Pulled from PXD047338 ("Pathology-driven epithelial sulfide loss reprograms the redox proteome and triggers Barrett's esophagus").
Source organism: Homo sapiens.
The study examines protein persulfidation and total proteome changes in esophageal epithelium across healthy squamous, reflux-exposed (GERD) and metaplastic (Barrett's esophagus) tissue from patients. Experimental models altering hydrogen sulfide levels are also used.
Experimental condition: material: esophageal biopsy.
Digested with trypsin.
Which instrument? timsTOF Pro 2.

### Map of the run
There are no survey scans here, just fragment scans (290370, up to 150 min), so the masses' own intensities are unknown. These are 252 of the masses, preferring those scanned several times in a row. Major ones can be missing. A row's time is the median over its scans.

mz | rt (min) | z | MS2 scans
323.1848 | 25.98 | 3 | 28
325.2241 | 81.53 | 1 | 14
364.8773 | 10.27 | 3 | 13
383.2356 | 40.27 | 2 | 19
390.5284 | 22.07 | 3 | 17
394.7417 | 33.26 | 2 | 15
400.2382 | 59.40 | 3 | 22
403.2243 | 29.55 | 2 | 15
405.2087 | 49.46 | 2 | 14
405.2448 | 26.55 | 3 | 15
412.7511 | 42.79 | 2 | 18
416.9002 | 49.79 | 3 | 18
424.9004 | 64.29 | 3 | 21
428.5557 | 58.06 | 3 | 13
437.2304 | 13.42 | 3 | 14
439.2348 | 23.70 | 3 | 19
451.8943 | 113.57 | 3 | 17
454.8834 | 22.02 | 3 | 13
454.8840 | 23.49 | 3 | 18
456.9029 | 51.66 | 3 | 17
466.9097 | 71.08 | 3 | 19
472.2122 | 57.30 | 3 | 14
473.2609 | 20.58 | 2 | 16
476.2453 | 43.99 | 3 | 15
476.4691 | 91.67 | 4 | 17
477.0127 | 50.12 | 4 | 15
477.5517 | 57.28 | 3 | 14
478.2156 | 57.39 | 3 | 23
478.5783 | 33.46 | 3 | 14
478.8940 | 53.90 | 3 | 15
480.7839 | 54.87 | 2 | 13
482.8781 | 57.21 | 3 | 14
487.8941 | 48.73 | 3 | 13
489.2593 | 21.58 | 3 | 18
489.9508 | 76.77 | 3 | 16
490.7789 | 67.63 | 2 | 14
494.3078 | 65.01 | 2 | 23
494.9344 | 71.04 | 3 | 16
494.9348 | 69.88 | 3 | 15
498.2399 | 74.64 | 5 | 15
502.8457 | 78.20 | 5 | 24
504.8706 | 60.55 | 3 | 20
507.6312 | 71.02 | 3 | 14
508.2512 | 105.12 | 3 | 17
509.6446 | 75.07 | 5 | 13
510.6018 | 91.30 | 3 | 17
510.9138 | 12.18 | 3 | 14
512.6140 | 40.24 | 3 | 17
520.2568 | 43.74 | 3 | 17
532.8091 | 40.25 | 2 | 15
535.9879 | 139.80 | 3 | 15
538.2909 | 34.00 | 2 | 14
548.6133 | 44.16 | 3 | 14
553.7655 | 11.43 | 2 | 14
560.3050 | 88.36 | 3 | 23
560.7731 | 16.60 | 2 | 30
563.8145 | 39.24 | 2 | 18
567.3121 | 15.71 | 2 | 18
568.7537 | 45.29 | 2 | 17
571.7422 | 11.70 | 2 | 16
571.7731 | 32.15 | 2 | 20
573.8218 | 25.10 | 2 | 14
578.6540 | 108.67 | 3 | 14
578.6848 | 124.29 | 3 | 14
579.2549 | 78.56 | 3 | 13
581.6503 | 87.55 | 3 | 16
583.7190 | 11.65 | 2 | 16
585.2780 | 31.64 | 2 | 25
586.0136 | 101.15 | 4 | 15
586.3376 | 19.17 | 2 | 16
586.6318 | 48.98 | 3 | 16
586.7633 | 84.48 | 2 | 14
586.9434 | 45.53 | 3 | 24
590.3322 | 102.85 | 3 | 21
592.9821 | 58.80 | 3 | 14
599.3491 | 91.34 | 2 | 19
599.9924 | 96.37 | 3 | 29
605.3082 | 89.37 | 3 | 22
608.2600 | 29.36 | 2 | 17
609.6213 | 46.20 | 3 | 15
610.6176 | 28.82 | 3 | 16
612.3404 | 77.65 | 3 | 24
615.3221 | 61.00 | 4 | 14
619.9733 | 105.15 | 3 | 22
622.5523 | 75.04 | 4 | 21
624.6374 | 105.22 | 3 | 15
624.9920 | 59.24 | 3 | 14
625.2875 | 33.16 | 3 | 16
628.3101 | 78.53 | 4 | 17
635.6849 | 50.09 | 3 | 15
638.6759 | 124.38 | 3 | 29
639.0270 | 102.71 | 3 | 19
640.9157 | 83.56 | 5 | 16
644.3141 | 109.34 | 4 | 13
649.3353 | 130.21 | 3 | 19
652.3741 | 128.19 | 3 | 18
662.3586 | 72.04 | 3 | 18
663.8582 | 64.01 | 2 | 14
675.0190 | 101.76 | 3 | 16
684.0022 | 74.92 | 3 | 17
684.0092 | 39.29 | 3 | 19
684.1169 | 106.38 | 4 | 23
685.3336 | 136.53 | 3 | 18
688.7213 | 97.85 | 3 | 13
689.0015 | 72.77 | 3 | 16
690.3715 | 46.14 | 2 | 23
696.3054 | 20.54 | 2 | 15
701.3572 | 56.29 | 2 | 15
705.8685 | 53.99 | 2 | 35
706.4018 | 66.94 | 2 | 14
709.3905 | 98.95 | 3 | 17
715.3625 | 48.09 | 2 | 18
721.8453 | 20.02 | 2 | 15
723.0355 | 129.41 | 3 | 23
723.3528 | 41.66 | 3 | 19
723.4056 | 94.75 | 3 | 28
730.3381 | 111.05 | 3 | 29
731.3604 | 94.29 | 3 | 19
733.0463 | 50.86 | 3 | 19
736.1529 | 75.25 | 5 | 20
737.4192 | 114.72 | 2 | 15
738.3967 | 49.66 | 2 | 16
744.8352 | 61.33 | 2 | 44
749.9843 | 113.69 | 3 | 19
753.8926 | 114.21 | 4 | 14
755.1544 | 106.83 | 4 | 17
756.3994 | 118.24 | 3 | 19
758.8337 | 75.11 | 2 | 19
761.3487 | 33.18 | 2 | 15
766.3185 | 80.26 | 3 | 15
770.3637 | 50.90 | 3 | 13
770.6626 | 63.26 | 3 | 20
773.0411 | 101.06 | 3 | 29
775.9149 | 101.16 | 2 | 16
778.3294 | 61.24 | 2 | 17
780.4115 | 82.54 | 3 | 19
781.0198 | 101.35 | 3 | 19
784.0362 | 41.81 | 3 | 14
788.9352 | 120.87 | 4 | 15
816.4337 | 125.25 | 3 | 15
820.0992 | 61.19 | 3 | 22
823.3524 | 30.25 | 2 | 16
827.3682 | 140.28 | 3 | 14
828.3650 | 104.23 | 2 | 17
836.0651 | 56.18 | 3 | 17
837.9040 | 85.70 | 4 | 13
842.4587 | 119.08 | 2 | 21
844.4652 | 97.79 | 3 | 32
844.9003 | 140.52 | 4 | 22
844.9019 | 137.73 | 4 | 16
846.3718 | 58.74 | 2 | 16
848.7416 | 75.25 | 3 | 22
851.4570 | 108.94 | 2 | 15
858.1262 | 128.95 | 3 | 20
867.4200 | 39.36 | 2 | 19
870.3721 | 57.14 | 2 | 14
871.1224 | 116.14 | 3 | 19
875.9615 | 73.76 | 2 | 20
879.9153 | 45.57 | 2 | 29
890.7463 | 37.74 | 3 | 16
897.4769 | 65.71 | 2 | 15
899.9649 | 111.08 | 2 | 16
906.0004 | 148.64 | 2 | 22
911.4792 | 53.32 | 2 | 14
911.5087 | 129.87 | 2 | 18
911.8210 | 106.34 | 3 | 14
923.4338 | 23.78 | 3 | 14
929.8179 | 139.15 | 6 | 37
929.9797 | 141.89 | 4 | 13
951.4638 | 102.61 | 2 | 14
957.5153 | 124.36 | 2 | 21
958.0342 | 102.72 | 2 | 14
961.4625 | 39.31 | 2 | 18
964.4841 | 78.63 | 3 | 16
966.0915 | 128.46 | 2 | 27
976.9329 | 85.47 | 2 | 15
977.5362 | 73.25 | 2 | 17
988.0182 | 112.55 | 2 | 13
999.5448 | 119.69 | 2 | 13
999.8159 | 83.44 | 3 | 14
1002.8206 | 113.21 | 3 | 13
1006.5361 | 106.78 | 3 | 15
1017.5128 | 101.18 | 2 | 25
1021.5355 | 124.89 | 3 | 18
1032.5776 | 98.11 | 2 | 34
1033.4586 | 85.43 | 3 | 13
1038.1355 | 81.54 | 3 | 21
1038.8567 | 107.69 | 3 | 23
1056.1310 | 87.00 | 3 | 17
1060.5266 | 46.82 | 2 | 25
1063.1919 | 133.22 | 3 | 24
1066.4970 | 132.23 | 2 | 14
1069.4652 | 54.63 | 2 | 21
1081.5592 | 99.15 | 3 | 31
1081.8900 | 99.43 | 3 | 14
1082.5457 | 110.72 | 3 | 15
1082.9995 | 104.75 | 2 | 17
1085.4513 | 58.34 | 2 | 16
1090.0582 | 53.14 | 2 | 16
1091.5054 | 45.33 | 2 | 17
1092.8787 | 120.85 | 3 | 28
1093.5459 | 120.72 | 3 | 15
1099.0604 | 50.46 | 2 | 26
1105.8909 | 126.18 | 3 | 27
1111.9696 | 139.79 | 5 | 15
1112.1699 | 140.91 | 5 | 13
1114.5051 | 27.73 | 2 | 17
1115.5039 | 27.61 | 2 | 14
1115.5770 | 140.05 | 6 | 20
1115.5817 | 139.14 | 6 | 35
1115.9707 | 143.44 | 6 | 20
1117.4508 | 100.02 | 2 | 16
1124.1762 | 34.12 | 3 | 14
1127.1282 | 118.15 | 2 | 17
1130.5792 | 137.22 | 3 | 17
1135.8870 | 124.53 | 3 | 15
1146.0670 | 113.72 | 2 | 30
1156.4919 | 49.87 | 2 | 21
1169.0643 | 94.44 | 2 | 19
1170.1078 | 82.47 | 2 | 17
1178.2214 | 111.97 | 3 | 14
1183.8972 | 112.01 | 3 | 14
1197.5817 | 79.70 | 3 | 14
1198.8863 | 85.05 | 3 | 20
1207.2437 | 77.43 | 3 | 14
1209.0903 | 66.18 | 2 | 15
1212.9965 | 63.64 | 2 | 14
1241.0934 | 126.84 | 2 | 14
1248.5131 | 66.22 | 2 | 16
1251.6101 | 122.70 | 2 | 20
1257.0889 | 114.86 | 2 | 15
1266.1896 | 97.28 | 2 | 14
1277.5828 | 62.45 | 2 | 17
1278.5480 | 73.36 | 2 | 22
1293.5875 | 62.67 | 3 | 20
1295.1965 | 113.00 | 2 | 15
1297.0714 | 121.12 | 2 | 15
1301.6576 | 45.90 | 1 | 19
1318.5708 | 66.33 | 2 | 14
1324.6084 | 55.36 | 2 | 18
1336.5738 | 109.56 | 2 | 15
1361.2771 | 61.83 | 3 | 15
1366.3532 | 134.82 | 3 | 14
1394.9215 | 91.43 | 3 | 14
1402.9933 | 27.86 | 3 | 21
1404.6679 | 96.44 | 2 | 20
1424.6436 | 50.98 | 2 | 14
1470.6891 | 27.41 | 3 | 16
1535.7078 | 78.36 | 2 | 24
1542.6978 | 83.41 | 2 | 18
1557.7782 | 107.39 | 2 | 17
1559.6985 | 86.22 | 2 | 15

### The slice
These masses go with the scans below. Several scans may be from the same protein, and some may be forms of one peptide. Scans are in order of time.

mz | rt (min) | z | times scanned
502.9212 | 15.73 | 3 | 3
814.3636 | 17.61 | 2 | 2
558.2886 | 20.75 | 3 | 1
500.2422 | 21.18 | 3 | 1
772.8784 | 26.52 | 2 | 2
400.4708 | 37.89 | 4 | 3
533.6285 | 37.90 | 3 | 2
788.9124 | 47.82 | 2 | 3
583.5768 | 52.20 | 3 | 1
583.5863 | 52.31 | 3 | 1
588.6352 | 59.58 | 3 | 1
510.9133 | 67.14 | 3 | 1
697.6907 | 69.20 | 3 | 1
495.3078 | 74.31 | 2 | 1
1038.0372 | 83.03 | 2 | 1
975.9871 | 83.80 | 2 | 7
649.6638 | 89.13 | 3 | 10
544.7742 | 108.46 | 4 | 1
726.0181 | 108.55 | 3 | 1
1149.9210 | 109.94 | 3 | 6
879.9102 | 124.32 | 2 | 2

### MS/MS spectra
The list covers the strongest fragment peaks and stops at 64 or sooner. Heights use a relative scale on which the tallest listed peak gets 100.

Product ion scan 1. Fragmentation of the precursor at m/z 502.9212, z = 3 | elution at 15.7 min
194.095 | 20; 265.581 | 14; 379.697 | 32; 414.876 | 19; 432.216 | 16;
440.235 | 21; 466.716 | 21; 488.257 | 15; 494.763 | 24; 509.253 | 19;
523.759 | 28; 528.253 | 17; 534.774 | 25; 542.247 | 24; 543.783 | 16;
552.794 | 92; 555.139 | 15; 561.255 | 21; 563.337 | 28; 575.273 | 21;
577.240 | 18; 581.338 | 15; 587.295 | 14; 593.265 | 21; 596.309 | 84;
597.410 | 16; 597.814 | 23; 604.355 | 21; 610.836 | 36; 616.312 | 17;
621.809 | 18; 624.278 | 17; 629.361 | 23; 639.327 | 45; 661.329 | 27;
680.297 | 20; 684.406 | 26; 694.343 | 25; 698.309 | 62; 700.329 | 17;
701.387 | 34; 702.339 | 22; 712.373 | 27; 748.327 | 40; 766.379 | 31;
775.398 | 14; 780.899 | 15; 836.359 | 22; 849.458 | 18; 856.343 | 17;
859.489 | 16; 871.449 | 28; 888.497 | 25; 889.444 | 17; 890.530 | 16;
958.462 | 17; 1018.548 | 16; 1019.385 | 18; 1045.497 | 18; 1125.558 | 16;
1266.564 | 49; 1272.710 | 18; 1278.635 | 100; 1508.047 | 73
ID: EVSSSEGIHHPISK
Confidence: 0.90
Ion assignments: 543.78 = y10-H2O++, 552.79 = y10++, 563.34 = y5-H2O, 581.34 = y5, 587.30 = y11-H2O++, 596.31 = y11++, 888.50 = y8, 1278.64 = y12

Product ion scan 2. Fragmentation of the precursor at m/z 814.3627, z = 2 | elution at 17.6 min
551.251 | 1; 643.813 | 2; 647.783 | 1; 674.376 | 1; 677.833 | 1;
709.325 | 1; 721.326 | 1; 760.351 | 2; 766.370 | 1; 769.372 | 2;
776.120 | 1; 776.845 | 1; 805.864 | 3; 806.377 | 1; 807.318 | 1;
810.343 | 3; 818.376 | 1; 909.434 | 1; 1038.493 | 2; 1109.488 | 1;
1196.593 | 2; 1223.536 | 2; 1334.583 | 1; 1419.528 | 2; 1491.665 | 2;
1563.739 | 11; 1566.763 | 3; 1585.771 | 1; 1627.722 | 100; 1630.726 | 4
ID: M(ox)KENAEVGTTSN(-nh3)GYK
Confidence: 0.35
Other candidates: another sequence or form (confidence 0.65)
Ion assignments: 551.25 = y5, 805.86 = p-NH3++, 818.38 = b7, 909.43 = y9, 1038.49 = y10, 1223.54 = y12, 1334.58 = y13-H2O

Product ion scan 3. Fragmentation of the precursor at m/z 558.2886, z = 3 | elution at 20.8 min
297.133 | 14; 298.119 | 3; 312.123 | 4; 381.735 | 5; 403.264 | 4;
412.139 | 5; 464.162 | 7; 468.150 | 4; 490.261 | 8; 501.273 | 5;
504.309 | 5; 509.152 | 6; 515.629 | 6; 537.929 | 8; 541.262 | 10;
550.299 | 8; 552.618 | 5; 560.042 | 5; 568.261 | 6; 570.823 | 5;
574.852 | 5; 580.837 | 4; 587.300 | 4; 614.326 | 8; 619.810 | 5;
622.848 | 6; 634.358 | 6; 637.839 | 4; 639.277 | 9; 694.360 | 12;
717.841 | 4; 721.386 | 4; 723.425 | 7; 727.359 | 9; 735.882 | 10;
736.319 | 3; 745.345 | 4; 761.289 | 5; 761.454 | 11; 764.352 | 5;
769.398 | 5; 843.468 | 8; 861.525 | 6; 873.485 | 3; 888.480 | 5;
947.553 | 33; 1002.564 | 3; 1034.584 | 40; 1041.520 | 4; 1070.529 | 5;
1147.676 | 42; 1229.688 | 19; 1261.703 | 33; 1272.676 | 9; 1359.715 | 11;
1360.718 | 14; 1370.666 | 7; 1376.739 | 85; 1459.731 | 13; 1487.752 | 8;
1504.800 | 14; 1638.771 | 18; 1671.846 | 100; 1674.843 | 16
ID: (pyro)-QGQDNLSSVKETQKK
Confidence: 0.99
Ion assignments: 403.26 = y3, 412.14 = b4, 504.31 = y4, 552.62 = p-NH3+++, 622.85 = y11-NH3++, 639.28 = b6, 761.45 = y6, 947.55 = y8, 1034.58 = y9, 1147.68 = y10, 1261.70 = y11, 1359.72 = y12-NH3, 1360.72 = y12-NH3 iso1, 1376.74 = y12, 1487.75 = y13-NH3, 1504.80 = y13

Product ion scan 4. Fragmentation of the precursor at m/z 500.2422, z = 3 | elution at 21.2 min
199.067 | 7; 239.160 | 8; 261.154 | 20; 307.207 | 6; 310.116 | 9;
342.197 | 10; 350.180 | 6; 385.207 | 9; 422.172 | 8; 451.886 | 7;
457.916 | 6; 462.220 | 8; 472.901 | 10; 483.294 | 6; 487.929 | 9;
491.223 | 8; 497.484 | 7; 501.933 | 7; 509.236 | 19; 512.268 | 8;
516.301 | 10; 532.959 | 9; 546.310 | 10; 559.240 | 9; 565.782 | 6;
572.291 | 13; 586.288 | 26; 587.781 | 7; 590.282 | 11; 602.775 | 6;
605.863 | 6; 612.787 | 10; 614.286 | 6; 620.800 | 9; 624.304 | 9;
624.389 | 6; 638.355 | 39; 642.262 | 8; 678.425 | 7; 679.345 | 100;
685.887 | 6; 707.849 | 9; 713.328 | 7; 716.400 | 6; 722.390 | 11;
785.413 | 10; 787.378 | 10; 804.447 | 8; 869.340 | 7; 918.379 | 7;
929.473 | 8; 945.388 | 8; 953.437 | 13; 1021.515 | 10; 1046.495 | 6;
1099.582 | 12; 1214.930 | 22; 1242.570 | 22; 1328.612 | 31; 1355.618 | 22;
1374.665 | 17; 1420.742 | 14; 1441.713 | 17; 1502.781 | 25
ID: QKPGDSTM(ox)TYLNK
Confidence: 0.90
Ion assignments: 261.15 = y2, 509.24 = b5-NH3, 612.79 = y11-H2O++, 638.36 = y5, 945.39 = b9-NH3, 1242.57 = y11

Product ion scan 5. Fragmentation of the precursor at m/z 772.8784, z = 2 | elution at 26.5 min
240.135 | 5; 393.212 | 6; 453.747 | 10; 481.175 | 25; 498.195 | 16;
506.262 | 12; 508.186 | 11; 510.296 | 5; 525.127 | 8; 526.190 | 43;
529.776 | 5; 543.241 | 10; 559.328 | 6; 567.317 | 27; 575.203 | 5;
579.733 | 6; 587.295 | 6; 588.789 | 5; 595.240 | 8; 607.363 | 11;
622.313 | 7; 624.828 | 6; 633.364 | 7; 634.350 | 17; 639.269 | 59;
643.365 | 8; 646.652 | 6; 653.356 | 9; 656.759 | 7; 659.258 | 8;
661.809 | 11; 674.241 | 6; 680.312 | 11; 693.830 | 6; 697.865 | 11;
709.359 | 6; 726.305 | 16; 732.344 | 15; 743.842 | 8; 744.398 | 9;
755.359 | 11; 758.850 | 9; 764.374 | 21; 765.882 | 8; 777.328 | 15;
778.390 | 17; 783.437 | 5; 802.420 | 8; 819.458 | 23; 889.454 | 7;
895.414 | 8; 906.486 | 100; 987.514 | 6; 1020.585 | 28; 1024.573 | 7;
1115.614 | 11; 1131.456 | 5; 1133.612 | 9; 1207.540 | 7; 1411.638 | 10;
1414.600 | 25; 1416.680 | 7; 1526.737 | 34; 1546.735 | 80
Against scan 3, this peptide measures about 128.10 Da lighter. The peaks in common include that scan's b6. Moved by the same mass: that scan's y6 to 633.36 (y5 here), y8 to 819.46 (y7 here), y9 to 906.49 (y8 here), y11 to 1133.61 (y10 here).
ID: (pyro)-QGQDNLSSVKETQK
Confidence: 0.90
Ion assignments: 453.75 = y8++, 498.20 = a5, 508.19 = b5-H2O, 510.30 = y9++, 526.19 = b5, 567.32 = y10++, 624.83 = y11++, 633.36 = y5, 639.27 = b6, 726.31 = b7, 764.37 = p-NH3++, 802.42 = y7-NH3, 819.46 = y7, 889.45 = y8-NH3, 906.49 = y8, 1115.61 = y10-H2O, 1133.61 = y10, 1416.68 = y13-NH3

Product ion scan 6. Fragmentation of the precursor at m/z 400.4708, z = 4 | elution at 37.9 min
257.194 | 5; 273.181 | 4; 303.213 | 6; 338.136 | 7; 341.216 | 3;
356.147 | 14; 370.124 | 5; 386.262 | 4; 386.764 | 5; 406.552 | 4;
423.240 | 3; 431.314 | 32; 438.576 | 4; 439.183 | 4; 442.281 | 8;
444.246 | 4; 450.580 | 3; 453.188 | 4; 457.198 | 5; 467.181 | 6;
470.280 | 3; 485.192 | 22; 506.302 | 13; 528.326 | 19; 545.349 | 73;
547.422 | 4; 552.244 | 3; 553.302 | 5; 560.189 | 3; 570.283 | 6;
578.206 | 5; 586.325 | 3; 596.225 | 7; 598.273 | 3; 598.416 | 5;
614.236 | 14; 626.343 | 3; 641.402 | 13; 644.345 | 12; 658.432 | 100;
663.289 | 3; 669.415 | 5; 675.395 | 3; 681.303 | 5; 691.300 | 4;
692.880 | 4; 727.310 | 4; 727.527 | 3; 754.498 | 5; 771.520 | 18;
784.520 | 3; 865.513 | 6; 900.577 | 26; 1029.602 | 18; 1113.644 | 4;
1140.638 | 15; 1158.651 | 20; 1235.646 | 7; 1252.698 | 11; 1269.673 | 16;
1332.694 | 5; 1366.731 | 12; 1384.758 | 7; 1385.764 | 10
ID: LTPEEEEILNKKR
Confidence: 0.99
Ion assignments: 273.18 = y4++, 303.21 = y2, 338.14 = int(PEE-H2O), 341.22 = int(ILN), 356.15 = int(PEE), 386.26 = y6++, 431.31 = y3, 485.19 = int(PEEE), 506.30 = y8-H2O++, 528.33 = y4-NH3, 545.35 = y4, 570.28 = b5, 641.40 = y5-NH3, 644.35 = y10++, 658.43 = y5, 681.30 = b6-H2O, 692.88 = y11++, 754.50 = y6-NH3, 771.52 = y6, 900.58 = y7, 1029.60 = y8, 1140.64 = y9-H2O, 1158.65 = y9, 1269.67 = y10-H2O, 1366.73 = y11-H2O, 1384.76 = y11, 1385.76 = y11 iso1

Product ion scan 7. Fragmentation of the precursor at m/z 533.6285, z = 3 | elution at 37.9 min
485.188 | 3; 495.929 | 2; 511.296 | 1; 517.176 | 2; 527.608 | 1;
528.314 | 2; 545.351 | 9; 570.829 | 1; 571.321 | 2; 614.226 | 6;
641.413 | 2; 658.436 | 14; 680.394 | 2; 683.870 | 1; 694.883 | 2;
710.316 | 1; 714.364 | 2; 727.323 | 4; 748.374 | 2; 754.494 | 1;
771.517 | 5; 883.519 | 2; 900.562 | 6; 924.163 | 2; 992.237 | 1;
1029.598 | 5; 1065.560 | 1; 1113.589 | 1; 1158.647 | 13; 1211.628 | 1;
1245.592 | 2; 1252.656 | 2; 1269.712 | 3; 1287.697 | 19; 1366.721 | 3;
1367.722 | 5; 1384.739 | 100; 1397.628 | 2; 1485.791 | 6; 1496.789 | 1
The same neutral mass as scan 6, at another charge and at about the same time. Shared peaks include scan 6's y4, y5, y6, y7, y8, y9 and y11.
ID: LTPEEEEILNKKR
Confidence: 0.99
Ion assignments: 485.19 = int(PEEE), 517.18 = int(EEEE), 545.35 = y4, 614.23 = int(PEEEE), 641.41 = y5-NH3, 658.44 = y5, 683.87 = y11-H2O++, 754.49 = y6-NH3, 771.52 = y6, 900.56 = y7, 1029.60 = y8, 1158.65 = y9, 1287.70 = y10, 1366.72 = y11-H2O, 1367.72 = y11-NH3, 1384.74 = y11, 1485.79 = y12

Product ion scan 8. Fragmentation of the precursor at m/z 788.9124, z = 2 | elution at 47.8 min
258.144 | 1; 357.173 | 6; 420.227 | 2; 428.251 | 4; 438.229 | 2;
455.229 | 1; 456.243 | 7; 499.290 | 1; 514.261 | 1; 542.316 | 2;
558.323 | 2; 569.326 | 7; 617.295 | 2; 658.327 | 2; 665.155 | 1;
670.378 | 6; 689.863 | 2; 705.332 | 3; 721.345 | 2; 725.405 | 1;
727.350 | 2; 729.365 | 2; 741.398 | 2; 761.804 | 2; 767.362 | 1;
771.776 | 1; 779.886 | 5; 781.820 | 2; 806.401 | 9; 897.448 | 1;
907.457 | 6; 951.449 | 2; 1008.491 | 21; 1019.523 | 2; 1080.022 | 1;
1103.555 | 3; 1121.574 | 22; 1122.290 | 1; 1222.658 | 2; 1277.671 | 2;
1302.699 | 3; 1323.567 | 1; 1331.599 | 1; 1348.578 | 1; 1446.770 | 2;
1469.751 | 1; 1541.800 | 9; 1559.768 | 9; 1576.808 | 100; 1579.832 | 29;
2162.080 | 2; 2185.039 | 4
ID: PTTGVITTTSSQLDR
Confidence: 0.99
Ion assignments: 258.14 = int(TGV), 357.17 = b4, 428.25 = a5, 438.23 = b5-H2O, 456.24 = b5, 514.26 = y4-NH3, 569.33 = b6, 670.38 = b7, 689.86 = y13++, 806.40 = y7, 907.46 = y8, 1008.49 = y9, 1103.56 = y10-H2O, 1121.57 = y10, 1277.67 = y12, 1576.81 = p

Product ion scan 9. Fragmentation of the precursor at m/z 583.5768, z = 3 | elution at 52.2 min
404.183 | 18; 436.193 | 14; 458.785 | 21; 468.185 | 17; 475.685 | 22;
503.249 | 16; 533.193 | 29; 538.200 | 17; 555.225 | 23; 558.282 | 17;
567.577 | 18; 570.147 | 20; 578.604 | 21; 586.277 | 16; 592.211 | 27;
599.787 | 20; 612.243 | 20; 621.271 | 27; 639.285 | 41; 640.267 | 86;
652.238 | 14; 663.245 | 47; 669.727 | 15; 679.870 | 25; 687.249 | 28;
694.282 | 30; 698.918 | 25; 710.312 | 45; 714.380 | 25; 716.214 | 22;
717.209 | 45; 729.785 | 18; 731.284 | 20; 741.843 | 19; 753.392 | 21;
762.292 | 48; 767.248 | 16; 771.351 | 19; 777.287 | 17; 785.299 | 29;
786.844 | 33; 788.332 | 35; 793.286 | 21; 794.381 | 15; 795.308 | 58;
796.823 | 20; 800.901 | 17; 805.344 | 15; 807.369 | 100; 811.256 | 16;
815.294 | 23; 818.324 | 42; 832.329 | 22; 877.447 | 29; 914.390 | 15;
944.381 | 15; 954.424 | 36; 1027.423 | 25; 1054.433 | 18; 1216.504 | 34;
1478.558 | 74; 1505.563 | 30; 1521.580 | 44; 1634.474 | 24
ID: ILDQGEDFPASEM(ox)TR with an aluminium ion in place of three protons (+23.958 Da) (unlocalised)
Confidence: 0.40
Other candidates: another sequence or form (confidence 0.60)
Ion assignments: 404.18 = y7++, 621.27 = y5-H2O, 639.29 = y5, 663.25 = b6-NH3, 710.31 = y6, 777.29 = b7-H2O, 795.31 = b7, 807.37 = y7, 818.32 = y14++, 954.42 = y8, 1505.56 = y13-NH3

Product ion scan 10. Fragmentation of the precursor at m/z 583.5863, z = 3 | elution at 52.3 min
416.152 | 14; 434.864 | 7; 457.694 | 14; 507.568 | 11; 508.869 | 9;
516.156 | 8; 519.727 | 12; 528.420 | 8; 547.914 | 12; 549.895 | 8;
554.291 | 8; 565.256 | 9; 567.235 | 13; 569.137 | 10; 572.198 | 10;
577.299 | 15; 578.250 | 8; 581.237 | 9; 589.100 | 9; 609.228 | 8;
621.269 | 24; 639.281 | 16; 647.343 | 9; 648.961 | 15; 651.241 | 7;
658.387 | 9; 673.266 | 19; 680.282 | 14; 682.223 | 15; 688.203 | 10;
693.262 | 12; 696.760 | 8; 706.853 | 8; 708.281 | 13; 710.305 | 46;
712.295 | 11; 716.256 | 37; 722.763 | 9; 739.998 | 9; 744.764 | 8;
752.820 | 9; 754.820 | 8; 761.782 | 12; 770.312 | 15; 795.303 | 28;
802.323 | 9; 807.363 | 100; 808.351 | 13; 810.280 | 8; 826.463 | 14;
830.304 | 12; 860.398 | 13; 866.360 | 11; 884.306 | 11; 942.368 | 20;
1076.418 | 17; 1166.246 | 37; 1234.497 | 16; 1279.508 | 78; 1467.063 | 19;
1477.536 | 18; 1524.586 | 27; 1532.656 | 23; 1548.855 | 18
ID: ILDQGEDFPASEM(ox)TR plus an aluminium ion in place of three protons (+23.958 Da), site not determined
Confidence: 0.90
Ion assignments: 621.27 = y5-H2O, 639.28 = y5, 680.28 = b6, 710.31 = y6, 761.78 = y13++, 795.30 = b7, 807.36 = y7, 942.37 = b8, 1279.51 = y11

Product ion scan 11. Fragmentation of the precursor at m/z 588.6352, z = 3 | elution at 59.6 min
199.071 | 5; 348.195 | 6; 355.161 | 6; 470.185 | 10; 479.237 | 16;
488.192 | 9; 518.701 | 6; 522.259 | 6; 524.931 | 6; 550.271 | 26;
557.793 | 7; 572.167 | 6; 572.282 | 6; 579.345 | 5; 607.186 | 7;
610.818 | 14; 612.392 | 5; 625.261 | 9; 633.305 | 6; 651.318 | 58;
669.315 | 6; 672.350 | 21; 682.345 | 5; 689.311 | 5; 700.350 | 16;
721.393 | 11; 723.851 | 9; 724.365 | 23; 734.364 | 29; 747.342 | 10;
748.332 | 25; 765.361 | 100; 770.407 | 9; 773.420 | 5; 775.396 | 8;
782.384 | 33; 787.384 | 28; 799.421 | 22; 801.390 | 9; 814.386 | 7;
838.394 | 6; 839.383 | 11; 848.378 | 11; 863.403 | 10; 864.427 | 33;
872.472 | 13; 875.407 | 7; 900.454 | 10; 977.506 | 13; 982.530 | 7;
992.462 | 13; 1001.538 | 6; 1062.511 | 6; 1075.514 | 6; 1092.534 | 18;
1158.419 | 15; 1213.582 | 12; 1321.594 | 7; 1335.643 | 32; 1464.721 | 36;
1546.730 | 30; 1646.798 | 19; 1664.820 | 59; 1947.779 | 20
ID: VTVEDKDLVNTANW(kyn)R
Confidence: 0.85
Other candidates: another sequence or form (confidence 0.15)
Ion assignments: 479.24 = y3, 488.19 = int(EDKD), 550.27 = y4, 610.82 = y10++, 633.31 = y5-H2O, 651.32 = y5, 672.35 = b6, 700.35 = b13++, 723.85 = y12-H2O++, 747.34 = y6-H2O, 748.33 = y6-NH3, 765.36 = y6, 782.38 = y13++, 787.38 = b7, 864.43 = y7, 872.47 = a8, 900.45 = b8, 977.51 = y8, 1075.51 = y9-NH3, 1092.53 = y9, 1335.64 = y11, 1464.72 = y12, 1546.73 = y13-NH3, 1646.80 = y14-H2O, 1664.82 = y14

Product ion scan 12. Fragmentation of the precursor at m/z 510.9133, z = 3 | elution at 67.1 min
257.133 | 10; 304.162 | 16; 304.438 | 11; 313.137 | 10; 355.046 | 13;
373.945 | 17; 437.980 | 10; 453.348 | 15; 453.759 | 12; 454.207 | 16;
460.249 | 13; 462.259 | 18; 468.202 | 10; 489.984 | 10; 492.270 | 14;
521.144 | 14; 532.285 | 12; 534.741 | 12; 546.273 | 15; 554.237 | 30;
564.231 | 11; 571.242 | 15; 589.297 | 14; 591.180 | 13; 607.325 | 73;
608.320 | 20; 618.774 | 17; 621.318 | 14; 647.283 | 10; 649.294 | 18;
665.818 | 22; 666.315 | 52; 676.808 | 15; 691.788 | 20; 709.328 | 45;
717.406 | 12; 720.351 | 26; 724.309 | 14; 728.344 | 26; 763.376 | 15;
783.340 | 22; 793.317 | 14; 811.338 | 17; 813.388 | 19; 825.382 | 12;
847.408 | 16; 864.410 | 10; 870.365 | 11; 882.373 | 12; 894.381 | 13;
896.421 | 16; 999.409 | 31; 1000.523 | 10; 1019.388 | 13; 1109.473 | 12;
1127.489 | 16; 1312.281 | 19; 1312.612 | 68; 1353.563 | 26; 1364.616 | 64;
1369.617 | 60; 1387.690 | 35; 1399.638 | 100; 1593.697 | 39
ID: ISSLLEEQFQQGK, carrying an aluminium ion in place of three protons (+23.958 Da) at an undetermined site
Confidence: 0.35
Other candidates: another sequence or form (confidence 0.65)
Ion assignments: 304.16 = y5++, 460.25 = y4, 607.33 = y5, 665.82 = y11++, 709.33 = y12++, 847.41 = y7-NH3, 864.41 = y7, 999.41 = y8-H2O, 1312.61 = y11-H2O, 1399.64 = y12-H2O

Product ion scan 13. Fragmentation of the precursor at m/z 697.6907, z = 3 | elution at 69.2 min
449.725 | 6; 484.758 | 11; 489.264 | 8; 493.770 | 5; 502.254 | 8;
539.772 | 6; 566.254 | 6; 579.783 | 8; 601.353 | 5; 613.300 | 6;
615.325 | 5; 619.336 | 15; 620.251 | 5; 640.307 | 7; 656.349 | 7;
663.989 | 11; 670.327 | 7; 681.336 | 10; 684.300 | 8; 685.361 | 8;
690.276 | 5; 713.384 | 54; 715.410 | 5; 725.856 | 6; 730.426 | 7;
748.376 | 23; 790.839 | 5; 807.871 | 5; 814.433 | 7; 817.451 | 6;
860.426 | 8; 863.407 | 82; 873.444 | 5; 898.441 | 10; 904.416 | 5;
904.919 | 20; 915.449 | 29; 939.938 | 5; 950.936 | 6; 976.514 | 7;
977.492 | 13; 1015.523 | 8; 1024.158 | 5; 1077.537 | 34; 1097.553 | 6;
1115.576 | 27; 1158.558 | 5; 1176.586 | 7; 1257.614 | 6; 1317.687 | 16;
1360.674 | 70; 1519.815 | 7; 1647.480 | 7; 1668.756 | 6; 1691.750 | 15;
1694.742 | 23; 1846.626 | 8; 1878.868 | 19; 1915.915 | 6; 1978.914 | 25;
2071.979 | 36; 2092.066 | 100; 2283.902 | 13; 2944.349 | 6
ID: KLTDPTGW(ox)VTIDENTGSIK
Confidence: 0.40
Other candidates: another sequence or form (confidence 0.60)
Ion assignments: 449.73 = b8-NH3++, 619.34 = y6, 656.35 = b6, 681.34 = y12-NH3++, 713.38 = b7, 748.38 = y7, 863.41 = y8, 898.44 = b8-NH3, 915.45 = b8, 976.51 = y9, 1077.54 = y10, 1097.55 = b10-H2O, 1115.58 = b10, 1360.67 = y12-H2O

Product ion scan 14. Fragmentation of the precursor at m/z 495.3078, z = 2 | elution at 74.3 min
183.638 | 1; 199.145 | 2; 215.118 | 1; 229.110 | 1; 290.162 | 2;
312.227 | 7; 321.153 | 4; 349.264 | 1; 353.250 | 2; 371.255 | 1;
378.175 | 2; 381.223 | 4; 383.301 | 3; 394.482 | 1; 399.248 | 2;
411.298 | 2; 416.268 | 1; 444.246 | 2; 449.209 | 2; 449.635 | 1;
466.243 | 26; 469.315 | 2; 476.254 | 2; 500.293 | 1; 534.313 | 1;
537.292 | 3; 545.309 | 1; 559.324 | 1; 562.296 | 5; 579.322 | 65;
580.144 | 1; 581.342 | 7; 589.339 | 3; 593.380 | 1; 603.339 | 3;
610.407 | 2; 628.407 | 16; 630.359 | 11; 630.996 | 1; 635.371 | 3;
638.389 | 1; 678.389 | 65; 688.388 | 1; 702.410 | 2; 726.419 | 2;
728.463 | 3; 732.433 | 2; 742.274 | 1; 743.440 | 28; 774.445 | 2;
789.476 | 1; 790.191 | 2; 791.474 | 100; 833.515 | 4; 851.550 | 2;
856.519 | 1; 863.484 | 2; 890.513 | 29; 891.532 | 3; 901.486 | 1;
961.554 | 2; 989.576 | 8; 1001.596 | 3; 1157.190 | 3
ID: VVLVLAGRY
Confidence: 0.98
Ion assignments: 199.15 = b2, 290.16 = y5++, 312.23 = b3, 321.15 = y2-NH3, 378.18 = y3-NH3, 383.30 = a4, 411.30 = b4, 449.21 = y4-NH3, 466.24 = y4, 562.30 = y5-NH3, 579.32 = y5, 678.39 = y6, 774.45 = y7-NH3, 791.47 = y7

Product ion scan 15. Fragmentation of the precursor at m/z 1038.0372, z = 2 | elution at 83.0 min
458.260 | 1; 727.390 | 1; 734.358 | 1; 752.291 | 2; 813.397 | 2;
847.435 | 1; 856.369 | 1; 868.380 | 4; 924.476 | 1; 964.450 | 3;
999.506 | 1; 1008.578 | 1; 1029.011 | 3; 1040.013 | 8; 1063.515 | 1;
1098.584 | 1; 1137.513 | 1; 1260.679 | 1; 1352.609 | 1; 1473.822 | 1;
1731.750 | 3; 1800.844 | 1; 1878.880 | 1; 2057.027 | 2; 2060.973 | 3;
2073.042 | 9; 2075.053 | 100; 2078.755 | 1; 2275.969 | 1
ID: KLTDPTGWVTIDENTGSIK
Confidence: 0.60
Other candidates: another sequence or form (confidence 0.40)
Ion assignments: 458.26 = b4, 1029.01 = p-H2O++, 2075.05 = p

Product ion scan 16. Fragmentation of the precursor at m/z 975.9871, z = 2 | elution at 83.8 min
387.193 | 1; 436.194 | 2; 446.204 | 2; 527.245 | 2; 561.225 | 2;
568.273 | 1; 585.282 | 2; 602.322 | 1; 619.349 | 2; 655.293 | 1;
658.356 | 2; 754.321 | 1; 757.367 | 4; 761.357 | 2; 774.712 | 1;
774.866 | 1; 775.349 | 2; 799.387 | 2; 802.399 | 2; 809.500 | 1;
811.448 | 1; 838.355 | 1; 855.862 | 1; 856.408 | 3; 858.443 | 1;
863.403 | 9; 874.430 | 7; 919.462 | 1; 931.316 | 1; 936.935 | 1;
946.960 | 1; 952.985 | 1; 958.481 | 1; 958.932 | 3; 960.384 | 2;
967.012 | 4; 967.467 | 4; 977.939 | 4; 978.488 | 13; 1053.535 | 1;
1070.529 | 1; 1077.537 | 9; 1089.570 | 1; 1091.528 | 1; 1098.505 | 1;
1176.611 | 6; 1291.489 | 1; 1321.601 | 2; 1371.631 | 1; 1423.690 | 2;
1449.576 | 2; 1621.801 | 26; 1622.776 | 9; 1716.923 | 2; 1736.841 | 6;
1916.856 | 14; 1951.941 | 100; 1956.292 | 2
ID: LTDPTGW(kyn)VTIDENTGSIK
Confidence: 0.90
Ion assignments: 446.20 = int(PTGW(kyn)), 585.28 = b6, 602.32 = y6-NH3, 619.35 = y6, 775.35 = b7, 802.40 = y15-H2O++, 856.41 = b8-H2O, 863.40 = y8, 874.43 = b8, 919.46 = y17++, 958.48 = y9-H2O, 967.47 = p-NH3++, 1077.54 = y10, 1176.61 = y11, 1423.69 = y13, 1621.80 = y15, 1736.84 = y16

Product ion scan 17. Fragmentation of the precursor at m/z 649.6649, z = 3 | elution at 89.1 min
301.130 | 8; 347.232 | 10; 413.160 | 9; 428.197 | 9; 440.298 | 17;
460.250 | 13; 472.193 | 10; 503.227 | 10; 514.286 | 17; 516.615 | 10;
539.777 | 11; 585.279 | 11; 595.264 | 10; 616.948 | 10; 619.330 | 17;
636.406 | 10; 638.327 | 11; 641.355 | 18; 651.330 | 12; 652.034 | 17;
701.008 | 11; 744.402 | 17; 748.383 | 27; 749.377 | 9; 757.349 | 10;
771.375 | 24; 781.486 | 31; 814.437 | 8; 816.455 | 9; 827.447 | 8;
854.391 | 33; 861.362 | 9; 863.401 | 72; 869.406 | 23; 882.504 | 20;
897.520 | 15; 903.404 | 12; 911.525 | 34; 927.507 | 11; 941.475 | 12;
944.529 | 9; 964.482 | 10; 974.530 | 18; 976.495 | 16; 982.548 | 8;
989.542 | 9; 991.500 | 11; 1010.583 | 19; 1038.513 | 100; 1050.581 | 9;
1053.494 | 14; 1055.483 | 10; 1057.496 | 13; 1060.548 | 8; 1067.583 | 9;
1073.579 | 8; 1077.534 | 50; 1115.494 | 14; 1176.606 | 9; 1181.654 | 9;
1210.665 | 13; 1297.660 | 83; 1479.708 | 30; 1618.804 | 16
Compared with scan 16, the neutral mass is about 3.99 Da lighter. Shared peaks include that scan's b6, y8, y10 and y11. Shifted by that mass: scan 16's b7 to 771.38.
ID: LTDPTGWVTIDENTGSIK
Confidence: 0.90
Ion assignments: 347.23 = y3, 585.28 = b6, 619.33 = y6, 748.38 = y7, 771.38 = b7, 863.40 = y8, 976.50 = y9, 1077.53 = y10, 1176.61 = y11

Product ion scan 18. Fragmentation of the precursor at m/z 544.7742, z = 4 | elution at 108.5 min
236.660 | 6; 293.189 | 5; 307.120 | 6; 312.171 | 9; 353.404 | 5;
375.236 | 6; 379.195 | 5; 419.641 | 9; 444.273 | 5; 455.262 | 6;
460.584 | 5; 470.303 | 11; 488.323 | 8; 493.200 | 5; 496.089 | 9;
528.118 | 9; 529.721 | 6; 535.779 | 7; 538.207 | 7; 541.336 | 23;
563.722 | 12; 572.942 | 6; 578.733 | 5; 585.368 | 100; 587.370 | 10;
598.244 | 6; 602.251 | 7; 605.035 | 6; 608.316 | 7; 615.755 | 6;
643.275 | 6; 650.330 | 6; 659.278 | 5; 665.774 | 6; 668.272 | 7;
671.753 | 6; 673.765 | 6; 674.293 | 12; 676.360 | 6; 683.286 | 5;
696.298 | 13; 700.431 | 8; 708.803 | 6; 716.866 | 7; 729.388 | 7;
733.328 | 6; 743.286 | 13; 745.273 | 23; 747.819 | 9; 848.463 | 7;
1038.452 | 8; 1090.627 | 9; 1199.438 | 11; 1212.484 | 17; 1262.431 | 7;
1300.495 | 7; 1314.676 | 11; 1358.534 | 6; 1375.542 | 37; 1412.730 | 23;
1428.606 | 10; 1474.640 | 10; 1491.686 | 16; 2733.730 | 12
ID: LSYQNDPPFGSYVVPITVR + an aluminium ion in place of three protons (+23.958 Da) (site open)
Confidence: 0.40
Other candidates: another sequence or form (confidence 0.60)
Ion assignments: 293.19 = y5++, 375.24 = y3, 470.30 = y4-H2O, 488.32 = y4, 585.37 = y5, 745.27 = b6, 1090.63 = y10, 1212.48 = b11-H2O, 1375.54 = b12-H2O, 1474.64 = b13-H2O

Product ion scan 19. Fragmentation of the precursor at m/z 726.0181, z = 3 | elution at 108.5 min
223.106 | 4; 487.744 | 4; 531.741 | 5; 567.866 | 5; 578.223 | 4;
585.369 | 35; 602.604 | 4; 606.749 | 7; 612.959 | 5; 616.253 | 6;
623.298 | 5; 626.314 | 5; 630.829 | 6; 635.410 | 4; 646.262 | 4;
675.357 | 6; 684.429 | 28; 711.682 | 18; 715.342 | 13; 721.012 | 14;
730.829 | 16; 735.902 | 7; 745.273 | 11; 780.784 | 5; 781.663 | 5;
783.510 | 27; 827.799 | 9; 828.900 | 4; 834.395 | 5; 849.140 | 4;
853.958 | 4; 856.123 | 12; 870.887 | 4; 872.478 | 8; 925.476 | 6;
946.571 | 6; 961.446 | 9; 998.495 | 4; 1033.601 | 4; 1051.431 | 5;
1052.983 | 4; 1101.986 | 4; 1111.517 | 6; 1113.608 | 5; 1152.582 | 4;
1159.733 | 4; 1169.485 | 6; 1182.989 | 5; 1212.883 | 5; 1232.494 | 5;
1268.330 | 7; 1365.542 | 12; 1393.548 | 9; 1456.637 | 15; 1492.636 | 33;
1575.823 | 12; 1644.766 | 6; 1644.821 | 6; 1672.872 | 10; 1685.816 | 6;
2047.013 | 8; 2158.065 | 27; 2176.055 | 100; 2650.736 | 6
ID: LSYQNDPPFGSYVVPITVR with an aluminium ion in place of three protons (+23.958 Da); the site is not settled
Confidence: 0.40
Other candidates: another sequence or form (confidence 0.60)
Ion assignments: 585.37 = y5, 684.43 = y6, 745.27 = b6, 783.51 = y7, 834.40 = y15-NH3++, 946.57 = y8, 1033.60 = y9, 1393.55 = b12, 1492.64 = b13, 2176.06 = p

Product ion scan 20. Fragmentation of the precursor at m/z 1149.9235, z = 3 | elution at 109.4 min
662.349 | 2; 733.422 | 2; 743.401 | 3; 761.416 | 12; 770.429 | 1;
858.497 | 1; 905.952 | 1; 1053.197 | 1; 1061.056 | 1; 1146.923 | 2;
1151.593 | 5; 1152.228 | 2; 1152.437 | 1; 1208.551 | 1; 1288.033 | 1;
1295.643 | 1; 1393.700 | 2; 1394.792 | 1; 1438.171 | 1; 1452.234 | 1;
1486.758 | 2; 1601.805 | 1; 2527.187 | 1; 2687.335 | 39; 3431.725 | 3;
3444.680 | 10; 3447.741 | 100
ID: YSIIGQVPPSPTLFSM(ox)HPTTGVITTTSSQLDR
Confidence: 0.30
Other candidates: another sequence or form (confidence 0.70)
Ion assignments: 662.35 = b6, 733.42 = a7, 743.40 = b7-H2O, 761.42 = b7, 1295.64 = y24++, 1393.70 = y26++, 2687.34 = y25, 3447.74 = p

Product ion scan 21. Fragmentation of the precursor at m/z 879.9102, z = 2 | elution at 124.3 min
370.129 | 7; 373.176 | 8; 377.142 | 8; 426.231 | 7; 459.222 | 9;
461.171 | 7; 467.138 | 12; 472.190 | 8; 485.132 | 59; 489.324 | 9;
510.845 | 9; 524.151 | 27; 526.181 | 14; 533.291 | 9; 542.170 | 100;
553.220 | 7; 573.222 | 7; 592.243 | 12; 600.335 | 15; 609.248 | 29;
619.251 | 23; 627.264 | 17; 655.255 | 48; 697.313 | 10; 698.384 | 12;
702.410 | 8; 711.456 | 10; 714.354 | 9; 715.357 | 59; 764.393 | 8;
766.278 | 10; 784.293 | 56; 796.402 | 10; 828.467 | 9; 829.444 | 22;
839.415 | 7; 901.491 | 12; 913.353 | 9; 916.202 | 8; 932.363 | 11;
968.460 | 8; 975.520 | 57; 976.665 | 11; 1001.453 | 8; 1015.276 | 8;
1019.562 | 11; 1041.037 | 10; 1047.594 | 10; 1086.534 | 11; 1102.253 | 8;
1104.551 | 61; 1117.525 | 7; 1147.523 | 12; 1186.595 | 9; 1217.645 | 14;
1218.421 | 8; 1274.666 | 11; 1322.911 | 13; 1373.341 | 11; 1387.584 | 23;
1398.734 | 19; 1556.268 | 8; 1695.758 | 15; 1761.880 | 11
ID: (pyro)-QEEDGLEFLDNLEPK
Confidence: 0.99
Ion assignments: 370.13 = b3, 467.14 = b4-H2O, 542.17 = b5, 600.34 = y5, 627.26 = a6, 655.26 = b6, 715.36 = y6, 766.28 = b7-H2O, 784.29 = b7, 913.35 = b8-H2O, 975.52 = y8, 1086.53 = y9-H2O, 1104.55 = y9, 1217.65 = y10, 1274.67 = y11

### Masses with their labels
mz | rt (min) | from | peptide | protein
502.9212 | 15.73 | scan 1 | EVSSSEGIHHPISK | GRHL1
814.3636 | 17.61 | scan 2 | M(ox)KENAEVGTTSN(-nh3)GYK (only a guess) | DSC2, if the peptide is right
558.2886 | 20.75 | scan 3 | (pyro)-QGQDNLSSVKETQKK | ERP29
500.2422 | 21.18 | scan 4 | QKPGDSTM(ox)TYLNK | GRHL1
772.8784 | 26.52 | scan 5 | (pyro)-QGQDNLSSVKETQK | ERP29
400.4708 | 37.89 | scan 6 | LTPEEEEILNKKR | RPS8
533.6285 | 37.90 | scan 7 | LTPEEEEILNKKR | RPS8
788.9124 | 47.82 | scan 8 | PTTGVITTTSSQLDR | DSC2
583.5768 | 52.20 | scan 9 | ILDQGEDFPASEM(ox)TR with an aluminium ion in place of three protons (+23.958 Da); the site is not settled (only a guess) | ERP29, if the peptide is right
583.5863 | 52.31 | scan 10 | ILDQGEDFPASEM(ox)TR + an aluminium ion in place of three protons (+23.958 Da) (site open) | ERP29
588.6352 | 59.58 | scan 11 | VTVEDKDLVNTANW(kyn)R | DSC2
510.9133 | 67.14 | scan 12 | ISSLLEEQFQQGK + an aluminium ion in place of three protons (+23.958 Da) (site open) (only a guess) | RPS8, if the peptide is right
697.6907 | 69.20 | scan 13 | KLTDPTGW(ox)VTIDENTGSIK (only a guess) | DSC2, if the peptide is right
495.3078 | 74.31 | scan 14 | VVLVLAGRY | RPL27
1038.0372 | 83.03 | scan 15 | KLTDPTGWVTIDENTGSIK (uncertain) | DSC2, if the peptide is right
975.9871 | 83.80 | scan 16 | LTDPTGW(kyn)VTIDENTGSIK | DSC2
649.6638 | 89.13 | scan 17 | LTDPTGWVTIDENTGSIK | DSC2
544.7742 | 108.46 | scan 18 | LSYQNDPPFGSYVVPITVR and an aluminium ion in place of three protons (+23.958 Da), position not fixed by the fragments (only a guess) | DSC2, if the peptide is right
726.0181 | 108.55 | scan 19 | LSYQNDPPFGSYVVPITVR plus an aluminium ion in place of three protons (+23.958 Da), site not determined (only a guess) | DSC2, if the peptide is right
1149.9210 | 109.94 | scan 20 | YSIIGQVPPSPTLFSM(ox)HPTTGVITTTSSQLDR (only a guess) | DSC2, if the peptide is right
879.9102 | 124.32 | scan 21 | (pyro)-QEEDGLEFLDNLEPK | DSC2

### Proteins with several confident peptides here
- Scans 1 and 4: 2 peptides of Grainyhead-like protein 1 homolog (GRHL1, Q9NZI5). These scans cover residues 264-276 and 286-299 of its 618 residues.
- Scans 3, 5 and 10: 3 peptides of Endoplasmic reticulum resident protein 29 (ERP29, P30040). These scans cover residues 183-197 and 209-223 of its 261 residues. Scan 9 may belong here too.
- Scans 8, 11, 16, 17 and 21: 4 peptides of Desmocollin-2 (DSC2, Q02487). These scans cover residues 299-313, 376-390, 511-528 and 876-890 of its 901 residues. Scans 2, 13, 15, 18, 19 and 20 may belong here too.